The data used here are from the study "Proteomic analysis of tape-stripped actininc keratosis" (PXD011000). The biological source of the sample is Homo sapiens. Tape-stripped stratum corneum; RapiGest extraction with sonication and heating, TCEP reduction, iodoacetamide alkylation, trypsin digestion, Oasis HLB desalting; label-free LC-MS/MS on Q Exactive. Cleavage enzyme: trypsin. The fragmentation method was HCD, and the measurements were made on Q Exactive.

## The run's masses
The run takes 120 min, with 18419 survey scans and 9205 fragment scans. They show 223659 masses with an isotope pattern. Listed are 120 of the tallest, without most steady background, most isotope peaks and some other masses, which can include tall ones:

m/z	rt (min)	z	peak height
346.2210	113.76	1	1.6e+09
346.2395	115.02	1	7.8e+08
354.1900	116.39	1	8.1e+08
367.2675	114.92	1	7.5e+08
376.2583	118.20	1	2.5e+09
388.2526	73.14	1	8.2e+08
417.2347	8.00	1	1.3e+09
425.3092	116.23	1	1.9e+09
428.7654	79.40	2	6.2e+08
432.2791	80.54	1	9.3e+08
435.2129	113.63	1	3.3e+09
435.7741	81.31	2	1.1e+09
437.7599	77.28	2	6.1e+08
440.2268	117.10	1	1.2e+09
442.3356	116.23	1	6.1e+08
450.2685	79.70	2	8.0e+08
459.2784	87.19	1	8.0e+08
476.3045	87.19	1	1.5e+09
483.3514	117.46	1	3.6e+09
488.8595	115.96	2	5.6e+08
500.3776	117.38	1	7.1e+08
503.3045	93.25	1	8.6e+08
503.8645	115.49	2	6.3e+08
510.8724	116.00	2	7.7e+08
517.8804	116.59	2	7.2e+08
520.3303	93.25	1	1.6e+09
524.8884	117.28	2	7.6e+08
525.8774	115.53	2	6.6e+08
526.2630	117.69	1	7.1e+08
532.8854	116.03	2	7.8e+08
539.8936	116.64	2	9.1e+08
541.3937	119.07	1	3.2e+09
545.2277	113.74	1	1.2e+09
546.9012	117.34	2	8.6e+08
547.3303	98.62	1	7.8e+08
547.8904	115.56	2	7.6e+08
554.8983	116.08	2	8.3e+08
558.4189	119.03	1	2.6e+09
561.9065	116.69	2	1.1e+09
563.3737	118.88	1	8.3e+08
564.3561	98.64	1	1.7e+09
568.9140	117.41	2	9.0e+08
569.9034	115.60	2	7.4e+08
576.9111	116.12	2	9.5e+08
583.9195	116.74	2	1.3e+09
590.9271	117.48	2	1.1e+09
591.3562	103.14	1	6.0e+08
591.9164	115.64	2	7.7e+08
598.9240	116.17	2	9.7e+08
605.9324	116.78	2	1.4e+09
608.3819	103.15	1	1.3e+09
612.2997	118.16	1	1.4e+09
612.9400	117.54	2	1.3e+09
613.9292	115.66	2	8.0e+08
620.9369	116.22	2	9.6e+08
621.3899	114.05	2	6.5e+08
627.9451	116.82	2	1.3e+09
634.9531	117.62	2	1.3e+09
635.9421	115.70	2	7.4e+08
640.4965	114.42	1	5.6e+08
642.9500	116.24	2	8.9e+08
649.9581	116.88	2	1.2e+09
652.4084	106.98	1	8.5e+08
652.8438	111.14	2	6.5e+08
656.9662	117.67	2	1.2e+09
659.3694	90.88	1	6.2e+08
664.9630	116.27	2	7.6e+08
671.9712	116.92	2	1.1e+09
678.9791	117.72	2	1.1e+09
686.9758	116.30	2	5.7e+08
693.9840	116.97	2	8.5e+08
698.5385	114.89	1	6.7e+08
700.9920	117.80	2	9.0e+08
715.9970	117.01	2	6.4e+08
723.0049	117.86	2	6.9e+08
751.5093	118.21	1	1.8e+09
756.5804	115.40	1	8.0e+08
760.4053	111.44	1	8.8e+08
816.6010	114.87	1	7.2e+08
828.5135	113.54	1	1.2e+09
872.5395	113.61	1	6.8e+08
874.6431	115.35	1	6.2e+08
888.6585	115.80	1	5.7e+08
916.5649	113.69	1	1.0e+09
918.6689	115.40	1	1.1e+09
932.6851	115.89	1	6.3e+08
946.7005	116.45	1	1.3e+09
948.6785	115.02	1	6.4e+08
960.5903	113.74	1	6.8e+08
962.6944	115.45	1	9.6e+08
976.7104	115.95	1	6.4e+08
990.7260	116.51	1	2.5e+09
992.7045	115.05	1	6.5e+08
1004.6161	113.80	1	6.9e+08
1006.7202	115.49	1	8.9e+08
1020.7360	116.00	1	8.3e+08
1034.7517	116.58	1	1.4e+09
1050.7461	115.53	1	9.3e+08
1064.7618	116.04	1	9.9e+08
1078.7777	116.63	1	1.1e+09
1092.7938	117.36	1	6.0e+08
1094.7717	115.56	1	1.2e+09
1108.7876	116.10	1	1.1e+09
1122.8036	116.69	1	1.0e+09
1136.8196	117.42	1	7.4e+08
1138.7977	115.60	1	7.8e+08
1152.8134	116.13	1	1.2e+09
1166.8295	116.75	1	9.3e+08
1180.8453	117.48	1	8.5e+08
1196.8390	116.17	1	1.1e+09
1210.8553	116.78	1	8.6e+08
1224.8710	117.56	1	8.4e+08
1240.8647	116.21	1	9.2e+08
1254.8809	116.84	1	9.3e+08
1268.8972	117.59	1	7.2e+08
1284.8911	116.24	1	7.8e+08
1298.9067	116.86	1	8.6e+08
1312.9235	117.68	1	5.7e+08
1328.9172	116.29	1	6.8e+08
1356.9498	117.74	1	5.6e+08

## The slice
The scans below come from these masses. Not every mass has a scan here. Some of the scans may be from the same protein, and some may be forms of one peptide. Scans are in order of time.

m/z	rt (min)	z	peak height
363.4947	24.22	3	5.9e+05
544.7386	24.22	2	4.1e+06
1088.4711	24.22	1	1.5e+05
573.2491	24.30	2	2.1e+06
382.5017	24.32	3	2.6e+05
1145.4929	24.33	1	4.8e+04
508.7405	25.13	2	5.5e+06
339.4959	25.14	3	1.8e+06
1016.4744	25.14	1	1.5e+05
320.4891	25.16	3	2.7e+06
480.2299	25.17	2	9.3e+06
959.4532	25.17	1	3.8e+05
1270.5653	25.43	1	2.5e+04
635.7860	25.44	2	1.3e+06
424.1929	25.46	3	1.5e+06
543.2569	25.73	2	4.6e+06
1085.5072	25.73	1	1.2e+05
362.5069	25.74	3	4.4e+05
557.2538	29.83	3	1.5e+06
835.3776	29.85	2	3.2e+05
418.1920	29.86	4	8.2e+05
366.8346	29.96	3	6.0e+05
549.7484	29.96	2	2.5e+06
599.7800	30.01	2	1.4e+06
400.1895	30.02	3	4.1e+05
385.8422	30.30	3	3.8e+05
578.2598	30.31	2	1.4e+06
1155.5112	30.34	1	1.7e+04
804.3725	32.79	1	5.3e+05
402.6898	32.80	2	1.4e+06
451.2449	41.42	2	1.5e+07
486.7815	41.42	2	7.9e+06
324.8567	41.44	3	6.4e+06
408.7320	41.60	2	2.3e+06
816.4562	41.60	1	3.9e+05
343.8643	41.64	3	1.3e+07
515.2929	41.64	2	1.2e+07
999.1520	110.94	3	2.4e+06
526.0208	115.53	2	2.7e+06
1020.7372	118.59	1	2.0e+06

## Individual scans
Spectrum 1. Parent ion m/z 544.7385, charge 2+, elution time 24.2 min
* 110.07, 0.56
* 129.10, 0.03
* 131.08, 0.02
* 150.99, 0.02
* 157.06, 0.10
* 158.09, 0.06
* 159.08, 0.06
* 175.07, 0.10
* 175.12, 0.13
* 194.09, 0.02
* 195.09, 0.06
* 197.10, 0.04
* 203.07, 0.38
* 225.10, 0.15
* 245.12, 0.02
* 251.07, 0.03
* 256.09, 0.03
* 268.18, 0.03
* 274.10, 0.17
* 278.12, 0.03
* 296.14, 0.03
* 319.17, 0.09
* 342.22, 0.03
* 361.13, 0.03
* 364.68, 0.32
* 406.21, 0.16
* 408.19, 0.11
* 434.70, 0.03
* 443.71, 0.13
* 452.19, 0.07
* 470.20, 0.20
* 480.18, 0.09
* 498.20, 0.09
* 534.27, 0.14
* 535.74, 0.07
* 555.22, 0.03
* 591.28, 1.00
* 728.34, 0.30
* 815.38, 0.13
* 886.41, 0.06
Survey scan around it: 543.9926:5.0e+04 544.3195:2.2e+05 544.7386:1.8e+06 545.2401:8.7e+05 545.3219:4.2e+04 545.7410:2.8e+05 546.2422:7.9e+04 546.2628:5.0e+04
What each peak is: y1 +R 175.12, y3 +GS 319.17, y4 +S 406.21, y5 +Q 534.27, y6 +G 591.28, y7 +H 728.34, y7^2 364.68, y8 +S 815.38, y8^2 408.19, y9 +A 886.41, y9^2 443.71, b2 +SD 203.07, b3 +A 274.10, b4 +S 361.13, b5 +H 498.20, b6 +G 555.22, y1-NH3 158.09, y2-NH3 245.12, y9-H2O^2 434.70, b3-H2O 256.09, b5-H2O 480.18, a2 175.07, a5 470.20, p-H2O^2 535.74, AS-CO internal 131.08, AS internal 159.08, HG internal 195.09, SH-CO internal 197.10, SH internal 225.10, ASH-H2O internal 278.12, ASH internal 296.14, imm H 110.07
Top candidate: SDASHGQSGSR
Confidence: high, 99%
Other contenders: none

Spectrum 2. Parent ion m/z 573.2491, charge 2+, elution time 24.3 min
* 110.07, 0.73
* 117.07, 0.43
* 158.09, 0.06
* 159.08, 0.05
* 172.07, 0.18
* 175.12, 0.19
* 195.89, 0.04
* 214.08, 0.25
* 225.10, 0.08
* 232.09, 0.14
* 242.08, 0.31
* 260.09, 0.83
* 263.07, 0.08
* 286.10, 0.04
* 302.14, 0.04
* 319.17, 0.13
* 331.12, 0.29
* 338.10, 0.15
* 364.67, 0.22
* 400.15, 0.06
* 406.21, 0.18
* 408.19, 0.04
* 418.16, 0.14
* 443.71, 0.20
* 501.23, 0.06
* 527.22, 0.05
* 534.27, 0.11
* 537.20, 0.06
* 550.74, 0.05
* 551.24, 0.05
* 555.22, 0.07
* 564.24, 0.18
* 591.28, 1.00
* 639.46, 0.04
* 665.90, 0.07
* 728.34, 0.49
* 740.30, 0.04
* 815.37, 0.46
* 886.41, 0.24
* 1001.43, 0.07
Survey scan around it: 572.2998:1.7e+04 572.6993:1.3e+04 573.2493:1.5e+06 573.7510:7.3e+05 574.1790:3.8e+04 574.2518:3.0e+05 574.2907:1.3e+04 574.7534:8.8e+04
Relative to scan 1, the neutral mass is about 57.02 Da heavier. The peaks in common include that scan's y5, y6, y7, y7^2, y8, y8^2, y9 and y9^2. Shifted by that mass: scan 1's b2 to 260.09, b3 to 331.12, b4 to 418.16.
What each peak is: y1 +R 175.12, y3 +GS 319.17, y4 +S 406.21, y5 +Q 534.27, y6 +G 591.28, y7 +H 728.34, y7^2 364.67, y8 +S 815.37, y8^2 408.19, y9 +A 886.41, y9^2 443.71, y10 +D 1001.43, y10^2 501.23, b2 +(cam)-SD 260.09, b3 +A 331.12, b4 +S 418.16, b7 +HGQ 740.30, y1-NH3 158.09, y3-NH3 302.14, b2-H2O 242.08, b4-H2O 400.15, b5-H2O 537.20, a1 117.07, a2 232.09, p-H2O^2 564.24, AS internal 159.08, SH internal 225.10, imm H 110.07
Top candidate: (cam)-SDASHGQSGSR
Confidence: fairly high, 90%
Other contenders: none

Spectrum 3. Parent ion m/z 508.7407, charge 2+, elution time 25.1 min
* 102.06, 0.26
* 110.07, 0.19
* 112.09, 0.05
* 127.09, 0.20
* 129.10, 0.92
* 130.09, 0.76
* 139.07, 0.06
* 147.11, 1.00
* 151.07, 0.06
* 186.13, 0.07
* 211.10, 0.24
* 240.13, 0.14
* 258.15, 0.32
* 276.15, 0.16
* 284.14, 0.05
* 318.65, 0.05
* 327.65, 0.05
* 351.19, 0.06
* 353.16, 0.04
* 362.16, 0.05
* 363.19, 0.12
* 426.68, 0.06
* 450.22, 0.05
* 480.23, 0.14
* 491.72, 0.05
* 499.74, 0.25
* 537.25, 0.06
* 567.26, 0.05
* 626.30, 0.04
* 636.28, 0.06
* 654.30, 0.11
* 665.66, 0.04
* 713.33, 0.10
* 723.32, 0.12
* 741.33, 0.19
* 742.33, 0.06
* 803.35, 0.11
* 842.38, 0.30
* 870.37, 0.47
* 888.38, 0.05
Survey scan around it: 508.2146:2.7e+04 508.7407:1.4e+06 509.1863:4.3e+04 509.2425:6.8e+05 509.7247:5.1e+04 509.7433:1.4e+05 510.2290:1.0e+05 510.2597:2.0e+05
What each peak is: y1 +K 147.11, y2 +E 276.15, y3 +S 363.19, y4 +S 450.22, y5 +S 537.25, y7 +HE 803.35, b2 +(cam)-RH 351.19, b3 +E 480.23, b4 +S 567.26, b4^2 284.14, b5 +S 654.30, b5^2 327.65, b6 +S 741.33, b7 +E 870.37, y1-H2O 129.10, y1-NH3 130.09, y2-H2O 258.15, b5-H2O 636.28, b5-H2O^2 318.65, b6-H2O 723.32, b6-H2O^2 362.16, b7-H2O^2 426.68, a1 186.13, a5 626.30, a6 713.33, a7 842.38, p-H2O^2 499.74, imm E 102.06, imm H 110.07, imm R-NH3 112.09
Top candidate: (cam)-RHESSSEK
Confidence: fairly high, 85%
Other contenders: none

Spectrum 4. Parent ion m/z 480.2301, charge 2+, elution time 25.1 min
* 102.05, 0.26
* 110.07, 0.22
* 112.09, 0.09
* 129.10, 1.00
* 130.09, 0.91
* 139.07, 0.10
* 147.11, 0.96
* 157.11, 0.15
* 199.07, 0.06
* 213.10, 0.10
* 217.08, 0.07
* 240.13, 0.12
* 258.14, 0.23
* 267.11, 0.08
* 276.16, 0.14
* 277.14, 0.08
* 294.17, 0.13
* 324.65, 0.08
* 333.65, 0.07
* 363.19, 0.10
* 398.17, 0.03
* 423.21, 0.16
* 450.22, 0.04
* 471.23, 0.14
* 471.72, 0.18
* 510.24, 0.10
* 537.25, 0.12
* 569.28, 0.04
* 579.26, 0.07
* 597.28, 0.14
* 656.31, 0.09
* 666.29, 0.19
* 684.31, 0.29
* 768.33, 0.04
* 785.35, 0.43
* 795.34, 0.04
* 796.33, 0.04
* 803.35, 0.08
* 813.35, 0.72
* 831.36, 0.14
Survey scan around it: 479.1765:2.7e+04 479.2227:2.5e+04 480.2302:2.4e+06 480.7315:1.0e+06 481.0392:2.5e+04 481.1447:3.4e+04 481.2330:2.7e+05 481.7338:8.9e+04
Compared with scan 3, the neutral mass is about 57.02 Da lighter. The peaks in common include scan 3's y1, y2, y3, y4, y5 and y7. Shifted by that mass: that scan's b2 to 294.17, b3 to 423.21, b4 to 510.24, b5 to 597.28, b6 to 684.31.
What each peak is: y1 +K 147.11, y2 +E 276.16, y3 +S 363.19, y4 +S 450.22, y5 +S 537.25, y6 +E 666.29, y6^2 333.65, y7 +H 803.35, b2 +RH 294.17, b3 +E 423.21, b4 +S 510.24, b5 +S 597.28, b6 +S 684.31, b7 +E 813.35, y1-H2O 129.10, y1-NH3 130.09, y2-H2O 258.14, y6-H2O^2 324.65, b2-NH3 277.14, b5-H2O 579.26, b7-H2O 795.34, b7-NH3 796.33, b7-H2O^2 398.17, a5 569.28, a6 656.31, a7 785.35, p-H2O^2 471.23, p-NH3^2 471.72, ES-H2O internal 199.07, ES internal 217.08, HE internal 267.11, imm E 102.05, imm H 110.07, imm R-NH3 112.09
Top candidate: RHESSSEK
Confidence: high, 99%
Other contenders: none

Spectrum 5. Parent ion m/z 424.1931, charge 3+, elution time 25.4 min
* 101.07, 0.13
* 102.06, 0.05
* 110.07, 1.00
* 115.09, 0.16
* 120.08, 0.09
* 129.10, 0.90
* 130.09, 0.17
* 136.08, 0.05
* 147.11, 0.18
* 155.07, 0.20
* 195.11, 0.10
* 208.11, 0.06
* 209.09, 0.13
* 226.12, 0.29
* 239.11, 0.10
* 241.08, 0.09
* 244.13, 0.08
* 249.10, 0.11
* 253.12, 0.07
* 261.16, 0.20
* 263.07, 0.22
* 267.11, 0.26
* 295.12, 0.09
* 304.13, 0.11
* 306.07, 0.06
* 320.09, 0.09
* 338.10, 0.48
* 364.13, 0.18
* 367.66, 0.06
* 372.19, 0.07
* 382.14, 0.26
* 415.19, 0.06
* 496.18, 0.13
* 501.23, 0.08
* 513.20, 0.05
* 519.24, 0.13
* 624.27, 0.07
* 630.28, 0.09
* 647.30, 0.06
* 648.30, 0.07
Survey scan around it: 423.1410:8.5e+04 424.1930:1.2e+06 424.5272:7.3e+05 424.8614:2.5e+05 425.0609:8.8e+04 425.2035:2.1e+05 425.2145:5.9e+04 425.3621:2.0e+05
What each peak is: y1 +K 147.11, y2 +N 261.16, y4 +EE 519.24, y5 +Q 647.30, b2 +HE 267.11, b3 +D 382.14, b4 +N 496.18, b5 +K 624.27, y1-H2O 129.10, y1-NH3 130.09, y2-NH3 244.13, y3-H2O 372.19, y4-H2O 501.23, y5-NH3 630.28, b2-H2O 249.10, b3-H2O 364.13, b5-NH3^2 304.13, b6-H2O^2 367.66, a2 239.11, imm Q 101.07, imm E 102.06, imm H 110.07
Top candidate: HEDNKQEENK
Confidence: high, 99%
Other contenders: none

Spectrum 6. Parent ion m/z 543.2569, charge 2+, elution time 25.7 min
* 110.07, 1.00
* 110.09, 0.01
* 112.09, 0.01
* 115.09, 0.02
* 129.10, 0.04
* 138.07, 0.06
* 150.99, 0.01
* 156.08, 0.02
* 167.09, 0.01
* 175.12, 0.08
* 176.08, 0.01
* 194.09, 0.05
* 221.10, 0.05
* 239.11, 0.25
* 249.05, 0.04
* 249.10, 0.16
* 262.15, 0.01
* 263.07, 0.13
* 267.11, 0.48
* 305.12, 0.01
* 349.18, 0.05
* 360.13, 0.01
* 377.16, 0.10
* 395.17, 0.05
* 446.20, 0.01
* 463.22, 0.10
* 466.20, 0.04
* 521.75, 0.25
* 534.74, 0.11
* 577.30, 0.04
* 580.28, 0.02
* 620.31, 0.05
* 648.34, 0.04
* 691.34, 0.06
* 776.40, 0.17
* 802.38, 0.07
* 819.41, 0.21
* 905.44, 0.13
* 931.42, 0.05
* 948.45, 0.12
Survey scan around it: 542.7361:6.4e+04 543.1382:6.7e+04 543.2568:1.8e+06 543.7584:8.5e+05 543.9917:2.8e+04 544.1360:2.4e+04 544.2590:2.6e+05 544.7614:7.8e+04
What each peak is: y1 +R 175.12, y2 +S 262.15, y3 +S 349.18, y5 +RD 620.31, y6 +A 691.34, y7 +Q 819.41, y8 +E 948.45, b2 +HE 267.11, b3 +Q 395.17, b4 +A 466.20, y4-H2O 446.20, y7-NH3 802.38, y8-NH3 931.42, b2-H2O 249.10, b3-H2O 377.16, a2 239.11, p-NH3^2 534.74, imm H 110.07, imm R-NH3 112.09
Top candidate: HEQARDSSR
Confidence: high, 99%
Other contenders: none

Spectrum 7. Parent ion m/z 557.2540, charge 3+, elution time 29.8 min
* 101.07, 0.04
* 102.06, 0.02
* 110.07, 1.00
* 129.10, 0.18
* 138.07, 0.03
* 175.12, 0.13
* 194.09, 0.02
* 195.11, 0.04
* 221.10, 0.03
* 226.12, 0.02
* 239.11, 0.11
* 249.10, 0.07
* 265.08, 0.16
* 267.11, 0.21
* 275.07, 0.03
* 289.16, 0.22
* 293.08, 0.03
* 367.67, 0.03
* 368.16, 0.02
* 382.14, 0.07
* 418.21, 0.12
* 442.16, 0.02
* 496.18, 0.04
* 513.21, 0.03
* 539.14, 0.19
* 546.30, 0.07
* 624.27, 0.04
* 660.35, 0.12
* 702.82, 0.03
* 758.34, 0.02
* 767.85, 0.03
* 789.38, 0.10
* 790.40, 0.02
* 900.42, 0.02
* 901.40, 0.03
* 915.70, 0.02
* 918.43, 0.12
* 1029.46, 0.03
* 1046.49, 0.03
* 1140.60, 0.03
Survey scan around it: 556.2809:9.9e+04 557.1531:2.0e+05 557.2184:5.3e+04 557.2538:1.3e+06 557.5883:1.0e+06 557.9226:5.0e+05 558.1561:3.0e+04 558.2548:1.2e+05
Compared with scan 5, this peptide measures about 399.18 Da heavier. Recurring here: that scan's b2, b3, b4 and b5. Shifted by that mass: that scan's y1 to 546.30 (y4 here), y2 to 660.35 (y5 here), y4 to 918.43 (y7 here), y5 to 1046.49 (y8 here).
What each peak is: y1 +R 175.12, y2 +N 289.16, y3 +E 418.21, y4 +K 546.30, y5 +N 660.35, y6 +E 789.38, y7 +E 918.43, y8 +Q 1046.49, b2 +HE 267.11, b3 +D 382.14, b4 +N 496.18, b5 +K 624.27, y7-H2O 900.42, y7-NH3 901.40, y8-NH3 1029.46, y12-NH3^2 758.34, b2-H2O 249.10, b6-H2O^2 367.67, b6-NH3^2 368.16, a2 239.11, imm Q 101.07, imm E 102.06, imm H 110.07
Top candidate: HEDNKQEENKENR
Confidence: high, 99%
Other contenders: none

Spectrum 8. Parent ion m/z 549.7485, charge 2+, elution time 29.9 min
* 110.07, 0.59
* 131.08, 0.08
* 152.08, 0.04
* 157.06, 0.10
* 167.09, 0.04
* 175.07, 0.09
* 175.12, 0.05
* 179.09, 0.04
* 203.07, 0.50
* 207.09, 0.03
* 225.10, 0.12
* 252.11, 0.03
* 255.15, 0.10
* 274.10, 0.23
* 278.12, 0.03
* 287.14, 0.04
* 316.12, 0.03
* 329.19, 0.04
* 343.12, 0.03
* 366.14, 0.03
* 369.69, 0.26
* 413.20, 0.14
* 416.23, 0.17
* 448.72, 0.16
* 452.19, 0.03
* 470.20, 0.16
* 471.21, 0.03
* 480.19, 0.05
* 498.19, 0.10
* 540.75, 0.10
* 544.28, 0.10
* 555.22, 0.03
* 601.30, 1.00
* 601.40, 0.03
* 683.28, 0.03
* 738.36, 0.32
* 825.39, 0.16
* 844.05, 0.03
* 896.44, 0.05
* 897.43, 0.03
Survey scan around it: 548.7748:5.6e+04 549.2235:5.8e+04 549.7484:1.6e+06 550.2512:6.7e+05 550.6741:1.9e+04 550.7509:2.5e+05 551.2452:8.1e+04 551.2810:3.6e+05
What each peak is: y1 +R 175.12, y3 +GP 329.19, y4 +S 416.23, y5 +Q 544.28, y6 +G 601.30, y7 +H 738.36, y7^2 369.69, y8 +S 825.39, y8^2 413.20, y9 +A 896.44, y9^2 448.72, b2 +SD 203.07, b3 +A 274.10, b5 +SH 498.19, b6 +G 555.22, b7 +Q 683.28, y2-NH3 255.15, b4-H2O 343.12, b5-H2O 480.19, a2 175.07, a5 470.20, p-H2O^2 540.75, SH-H2O internal 207.09, SH internal 225.10, imm H 110.07
Top candidate: SDASHGQSGPR
Confidence: high, 99%
Other contenders: none

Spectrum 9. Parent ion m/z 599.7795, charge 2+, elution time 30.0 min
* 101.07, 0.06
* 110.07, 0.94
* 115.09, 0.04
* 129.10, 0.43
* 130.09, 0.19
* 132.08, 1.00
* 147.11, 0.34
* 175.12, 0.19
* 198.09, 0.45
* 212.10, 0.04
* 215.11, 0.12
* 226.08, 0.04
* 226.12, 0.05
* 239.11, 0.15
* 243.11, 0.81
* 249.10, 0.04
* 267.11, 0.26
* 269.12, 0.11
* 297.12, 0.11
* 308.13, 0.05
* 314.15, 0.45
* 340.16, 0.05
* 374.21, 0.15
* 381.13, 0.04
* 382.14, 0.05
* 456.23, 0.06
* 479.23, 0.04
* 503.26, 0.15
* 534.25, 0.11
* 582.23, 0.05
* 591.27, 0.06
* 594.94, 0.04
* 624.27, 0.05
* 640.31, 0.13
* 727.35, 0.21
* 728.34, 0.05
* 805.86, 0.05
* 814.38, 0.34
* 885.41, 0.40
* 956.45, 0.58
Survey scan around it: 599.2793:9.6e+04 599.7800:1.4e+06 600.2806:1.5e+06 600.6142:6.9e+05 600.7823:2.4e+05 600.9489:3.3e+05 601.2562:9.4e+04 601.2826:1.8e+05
What each peak is: y1 +R 175.12, y3 +QA 374.21, y4 +E 503.26, y5 +H 640.31, y6 +S 727.35, y7 +S 814.38, y8 +A 885.41, y9 +A 956.45, b3 +GGQ 243.11, b4 +A 314.15, y10-NH3^2 534.25, b3-NH3 226.08, b4-NH3 297.12, a3 215.11, p-NH3^2 591.27, HE-CO internal 239.11, HE-H2O internal 249.10, HE internal 267.11, imm Q 101.07, imm H 110.07
Top candidate: GGQAASSHEQAR
Confidence: high, 99%
Other contenders: none

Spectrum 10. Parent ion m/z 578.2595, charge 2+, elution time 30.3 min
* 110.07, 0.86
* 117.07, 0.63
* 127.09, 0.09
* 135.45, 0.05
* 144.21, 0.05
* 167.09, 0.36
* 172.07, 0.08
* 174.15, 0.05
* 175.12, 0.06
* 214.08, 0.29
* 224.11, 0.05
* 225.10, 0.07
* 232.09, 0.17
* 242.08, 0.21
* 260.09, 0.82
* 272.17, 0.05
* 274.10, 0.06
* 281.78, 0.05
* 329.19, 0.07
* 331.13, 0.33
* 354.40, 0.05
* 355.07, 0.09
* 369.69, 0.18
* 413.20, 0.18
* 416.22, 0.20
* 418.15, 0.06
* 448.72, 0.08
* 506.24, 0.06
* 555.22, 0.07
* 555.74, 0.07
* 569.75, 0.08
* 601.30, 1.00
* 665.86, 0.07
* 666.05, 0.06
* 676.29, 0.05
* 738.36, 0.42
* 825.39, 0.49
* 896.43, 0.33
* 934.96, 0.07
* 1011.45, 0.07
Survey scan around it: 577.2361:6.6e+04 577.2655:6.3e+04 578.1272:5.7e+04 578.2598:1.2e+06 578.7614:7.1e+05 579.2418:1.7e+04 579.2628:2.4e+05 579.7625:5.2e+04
Against scan 8, the neutral mass is about 57.02 Da heavier. The peaks in common include that scan's y4, y6, y7, y7^2, y8, y8^2, y9 and y9^2. Shifted by that mass: scan 8's b2 to 260.09, b3 to 331.13, b5 to 555.22.
What each peak is: y1 +R 175.12, y2 +P 272.17, y3 +G 329.19, y4 +S 416.22, y6 +GQ 601.30, y7 +H 738.36, y7^2 369.69, y8 +S 825.39, y8^2 413.20, y9 +A 896.43, y9^2 448.72, y10 +D 1011.45, y10^2 506.24, b2 +(cam)-SD 260.09, b3 +A 331.13, b4 +S 418.15, b5 +H 555.22, b2-H2O 242.08, a1 117.07, a2 232.09, p-NH3^2 569.75, SH internal 225.10, DAS internal 274.10, imm H 110.07
Top candidate: (cam)-SDASHGQSGPR
Confidence: fairly high, 90%
Other contenders: none

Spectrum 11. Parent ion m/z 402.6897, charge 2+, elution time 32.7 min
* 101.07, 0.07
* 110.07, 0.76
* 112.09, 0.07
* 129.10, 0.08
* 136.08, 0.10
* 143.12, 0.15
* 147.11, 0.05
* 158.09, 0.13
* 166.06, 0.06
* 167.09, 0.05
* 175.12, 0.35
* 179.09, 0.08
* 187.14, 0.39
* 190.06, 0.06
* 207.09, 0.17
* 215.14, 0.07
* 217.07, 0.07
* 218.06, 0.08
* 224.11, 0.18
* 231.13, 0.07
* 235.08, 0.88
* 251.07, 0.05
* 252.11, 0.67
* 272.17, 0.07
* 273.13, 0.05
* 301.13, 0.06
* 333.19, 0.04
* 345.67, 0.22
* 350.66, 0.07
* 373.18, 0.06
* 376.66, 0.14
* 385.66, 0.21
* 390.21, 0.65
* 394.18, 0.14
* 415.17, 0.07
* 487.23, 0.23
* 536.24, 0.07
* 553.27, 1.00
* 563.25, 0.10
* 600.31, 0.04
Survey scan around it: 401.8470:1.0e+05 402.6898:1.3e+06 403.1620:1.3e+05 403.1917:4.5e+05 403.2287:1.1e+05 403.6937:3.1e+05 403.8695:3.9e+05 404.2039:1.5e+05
What each peak is: y1 +R 175.12, y3 +SA 333.19, y4 +G 390.21, y5 +Y 553.27, y6^2 +H 345.67, b2 +NH 252.11, b3 +Y 415.17, y1-NH3 158.09, y4-NH3 373.18, y5-NH3 536.24, b2-NH3 235.08, a2 224.11, p-NH3^2 394.18, HY-CO internal 273.13, HY internal 301.13, imm H 110.07, imm R-NH3 112.09, imm Y 136.08
Top candidate: NHYGSAR
Confidence: high, 99%
Other contenders: none

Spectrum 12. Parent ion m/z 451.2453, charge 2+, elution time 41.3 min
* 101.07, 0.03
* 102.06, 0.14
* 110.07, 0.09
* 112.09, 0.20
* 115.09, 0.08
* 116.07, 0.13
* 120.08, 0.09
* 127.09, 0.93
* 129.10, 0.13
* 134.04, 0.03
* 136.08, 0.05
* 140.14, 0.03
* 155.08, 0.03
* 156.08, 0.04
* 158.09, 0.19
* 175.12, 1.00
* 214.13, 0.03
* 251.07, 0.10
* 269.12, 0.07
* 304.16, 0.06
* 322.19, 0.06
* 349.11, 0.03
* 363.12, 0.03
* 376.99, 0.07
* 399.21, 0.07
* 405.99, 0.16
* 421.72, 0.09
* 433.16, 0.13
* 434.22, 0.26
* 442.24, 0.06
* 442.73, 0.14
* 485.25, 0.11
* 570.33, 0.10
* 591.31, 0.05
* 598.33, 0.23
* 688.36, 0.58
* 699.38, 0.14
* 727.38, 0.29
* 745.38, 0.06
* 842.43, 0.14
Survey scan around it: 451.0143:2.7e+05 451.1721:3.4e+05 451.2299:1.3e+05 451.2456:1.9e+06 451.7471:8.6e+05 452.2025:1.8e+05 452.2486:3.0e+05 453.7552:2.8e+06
What each peak is: y1 +R 175.12, y2 +E 304.16, y5 +SSL 591.31, y6 +P 688.36, b1 +(cam)-R 214.13, b4 +PSS 485.25, b5 +L 598.33, b6 +E 727.38, y1-NH3 158.09, a5 570.33, a6 699.38, p-H2O^2 442.24, p-NH3^2 442.73, imm E 102.06, imm R-NH3 112.09
Top candidate: (cam)-RPSSLER
Confidence: medium, 80%
Other contenders: none

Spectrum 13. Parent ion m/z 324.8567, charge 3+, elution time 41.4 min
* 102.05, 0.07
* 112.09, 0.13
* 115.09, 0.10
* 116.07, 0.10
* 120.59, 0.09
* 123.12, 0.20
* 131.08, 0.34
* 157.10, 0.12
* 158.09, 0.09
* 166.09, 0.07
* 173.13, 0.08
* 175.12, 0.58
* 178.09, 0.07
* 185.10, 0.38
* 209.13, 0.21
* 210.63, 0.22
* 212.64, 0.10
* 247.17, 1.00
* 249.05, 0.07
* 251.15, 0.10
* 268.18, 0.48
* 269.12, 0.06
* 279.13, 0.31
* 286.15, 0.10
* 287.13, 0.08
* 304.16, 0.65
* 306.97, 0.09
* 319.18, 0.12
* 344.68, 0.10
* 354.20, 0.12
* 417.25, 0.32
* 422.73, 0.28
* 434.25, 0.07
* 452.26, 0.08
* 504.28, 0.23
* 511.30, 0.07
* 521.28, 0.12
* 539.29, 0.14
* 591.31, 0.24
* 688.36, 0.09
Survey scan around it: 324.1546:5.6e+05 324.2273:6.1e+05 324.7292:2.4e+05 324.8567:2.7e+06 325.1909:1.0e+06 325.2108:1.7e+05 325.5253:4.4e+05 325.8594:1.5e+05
What each peak is: y1 +R 175.12, y2 +E 304.16, y3 +L 417.25, y3^2 209.13, y4 +S 504.28, y5 +S 591.31, y6 +P 688.36, y6^2 344.68, y7^2 +R 422.73, y1-NH3 158.09, y2-H2O 286.15, y2-NH3 287.13, b2-NH3 268.18, b4-NH3 452.26, b5-NH3 539.29, p-NH3^3 319.18, imm E 102.05, imm R-NH3 112.09
Top candidate: KRPSSLER
Confidence: high, 99%
Other contenders: none

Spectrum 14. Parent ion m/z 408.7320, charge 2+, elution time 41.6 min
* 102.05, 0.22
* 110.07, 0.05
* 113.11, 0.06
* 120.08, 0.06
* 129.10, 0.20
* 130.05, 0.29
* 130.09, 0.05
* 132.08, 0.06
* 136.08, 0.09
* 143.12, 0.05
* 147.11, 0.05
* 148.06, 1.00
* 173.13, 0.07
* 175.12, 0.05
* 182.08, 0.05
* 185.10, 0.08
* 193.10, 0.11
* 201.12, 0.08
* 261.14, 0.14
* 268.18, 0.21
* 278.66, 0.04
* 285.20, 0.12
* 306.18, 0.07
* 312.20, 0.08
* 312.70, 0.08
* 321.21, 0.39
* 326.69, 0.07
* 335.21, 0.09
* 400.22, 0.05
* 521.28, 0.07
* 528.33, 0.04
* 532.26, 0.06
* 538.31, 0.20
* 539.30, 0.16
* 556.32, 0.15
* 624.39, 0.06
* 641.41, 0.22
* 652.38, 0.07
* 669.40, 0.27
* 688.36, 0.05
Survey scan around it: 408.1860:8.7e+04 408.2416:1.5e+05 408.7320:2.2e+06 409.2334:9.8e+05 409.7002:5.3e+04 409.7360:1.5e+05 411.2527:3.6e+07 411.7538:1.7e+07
Compared with scan 13, this peptide measures about 156.10 Da lighter. Moved by the same mass: that scan's y2 to 148.06 (y1 here), y3 to 261.14 (y2 here), y6 to 532.26 (y5 here).
What each peak is: y1 +E 148.06, y2 +L 261.14, y5 +PSS 532.26, y6 +R 688.36, b2 +KR 285.20, b5 +PSS 556.32, b5^2 278.66, b6 +L 669.40, b6^2 335.21, y1-H2O 130.05, b2-NH3 268.18, b5-H2O 538.31, b5-NH3 539.30, b6-NH3 652.38, b6-NH3^2 326.69, a5 528.33, a6 641.41, p-NH3^2 400.22, SL-CO internal 173.13, SL internal 201.12, imm E 102.05
Top candidate: KRPSSLE
Confidence: fairly high, 90%
Other contenders: none

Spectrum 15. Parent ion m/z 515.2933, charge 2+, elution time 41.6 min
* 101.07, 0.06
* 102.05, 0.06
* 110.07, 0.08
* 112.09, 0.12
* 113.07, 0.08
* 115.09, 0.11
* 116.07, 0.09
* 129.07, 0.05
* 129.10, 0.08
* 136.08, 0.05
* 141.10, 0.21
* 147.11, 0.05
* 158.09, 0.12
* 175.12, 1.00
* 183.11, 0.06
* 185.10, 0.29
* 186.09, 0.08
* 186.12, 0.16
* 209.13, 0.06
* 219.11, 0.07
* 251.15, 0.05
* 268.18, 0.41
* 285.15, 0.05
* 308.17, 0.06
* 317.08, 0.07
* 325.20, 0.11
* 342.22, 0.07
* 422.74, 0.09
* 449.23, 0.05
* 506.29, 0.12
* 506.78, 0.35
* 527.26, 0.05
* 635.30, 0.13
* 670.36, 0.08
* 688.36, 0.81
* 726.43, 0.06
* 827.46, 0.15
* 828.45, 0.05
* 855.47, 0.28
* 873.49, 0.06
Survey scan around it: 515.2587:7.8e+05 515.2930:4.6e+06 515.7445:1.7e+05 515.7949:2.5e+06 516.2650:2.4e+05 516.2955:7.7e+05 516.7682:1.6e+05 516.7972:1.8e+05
Against scan 13, this peptide measures about 57.02 Da heavier. The peaks in common include that scan's y1, y6 and y7^2.
What each peak is: y1 +R 175.12, y6 688.36, y7^2 +R 422.74, b1 +(cam)-K 186.12, b2 +R 342.22, b6 726.43, b7 +E 855.47, y1-NH3 158.09, y6-H2O 670.36, b2-NH3 325.20, p-H2O^2 506.29, p-NH3^2 506.78, imm E 102.05, imm R-NH3 112.09
Top candidate: (cam)-KRPSSLER
Confidence: fairly high, 85%
Other contenders: K(cam)RPSSLER (very low, 5%)

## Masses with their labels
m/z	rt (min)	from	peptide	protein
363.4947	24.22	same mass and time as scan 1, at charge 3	SDASHGQSGSR	FLG
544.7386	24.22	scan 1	SDASHGQSGSR	FLG
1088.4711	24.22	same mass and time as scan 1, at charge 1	SDASHGQSGSR	FLG
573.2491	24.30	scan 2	(cam)-SDASHGQSGSR	FLG
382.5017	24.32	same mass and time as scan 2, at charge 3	(cam)-SDASHGQSGSR	FLG
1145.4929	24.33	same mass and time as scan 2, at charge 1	(cam)-SDASHGQSGSR	FLG
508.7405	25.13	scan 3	(cam)-RHESSSEK	FLG
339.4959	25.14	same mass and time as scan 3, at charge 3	(cam)-RHESSSEK	FLG
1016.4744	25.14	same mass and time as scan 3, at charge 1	(cam)-RHESSSEK	FLG
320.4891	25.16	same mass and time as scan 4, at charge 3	RHESSSEK	FLG
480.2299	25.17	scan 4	RHESSSEK	FLG
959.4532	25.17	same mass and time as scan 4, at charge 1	RHESSSEK	FLG
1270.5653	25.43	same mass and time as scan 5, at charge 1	HEDNKQEENK	FLG
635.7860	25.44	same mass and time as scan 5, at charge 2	HEDNKQEENK	FLG
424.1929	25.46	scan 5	HEDNKQEENK	FLG
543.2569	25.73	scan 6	HEQARDSSR	FLG
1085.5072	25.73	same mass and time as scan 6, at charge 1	HEQARDSSR	FLG
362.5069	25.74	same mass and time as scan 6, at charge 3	HEQARDSSR	FLG
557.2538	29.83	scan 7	HEDNKQEENKENR	FLG
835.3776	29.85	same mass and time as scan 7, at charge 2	HEDNKQEENKENR	FLG
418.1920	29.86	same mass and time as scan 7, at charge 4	HEDNKQEENKENR	FLG
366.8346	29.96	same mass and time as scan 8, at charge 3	SDASHGQSGPR	FLG
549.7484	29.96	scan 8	SDASHGQSGPR	FLG
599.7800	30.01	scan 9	GGQAASSHEQAR	FLG
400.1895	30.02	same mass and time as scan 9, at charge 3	GGQAASSHEQAR	FLG
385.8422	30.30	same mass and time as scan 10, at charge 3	(cam)-SDASHGQSGPR	FLG
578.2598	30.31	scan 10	(cam)-SDASHGQSGPR	FLG
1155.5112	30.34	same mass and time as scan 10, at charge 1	(cam)-SDASHGQSGPR	FLG
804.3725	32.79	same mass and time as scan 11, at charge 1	NHYGSAR	FLG
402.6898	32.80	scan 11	NHYGSAR	FLG
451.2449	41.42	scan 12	(cam)-RPSSLER (uncertain)	FLG, if the peptide is right
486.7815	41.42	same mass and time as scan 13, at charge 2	KRPSSLER	FLG
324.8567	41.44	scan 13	KRPSSLER	FLG
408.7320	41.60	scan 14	KRPSSLE	FLG
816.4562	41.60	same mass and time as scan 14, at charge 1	KRPSSLE	FLG
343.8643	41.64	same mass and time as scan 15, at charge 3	(cam)-KRPSSLER (site uncertain)	FLG
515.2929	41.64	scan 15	(cam)-KRPSSLER (site uncertain)	FLG
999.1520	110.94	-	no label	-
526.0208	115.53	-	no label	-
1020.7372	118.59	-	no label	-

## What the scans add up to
- Scans 1, 2, 3, 4, 5, 6, 7, 8, 9, 10, 11, 13, 14 and 15: 10 peptides of Filaggrin (FLG, P20930). These scans cover residues 110-130, 151-158, 497-505, 555-565, 1015-1026, 1528-1538 and 1617-1623 of its 4061 residues. Scan 12 may belong here too.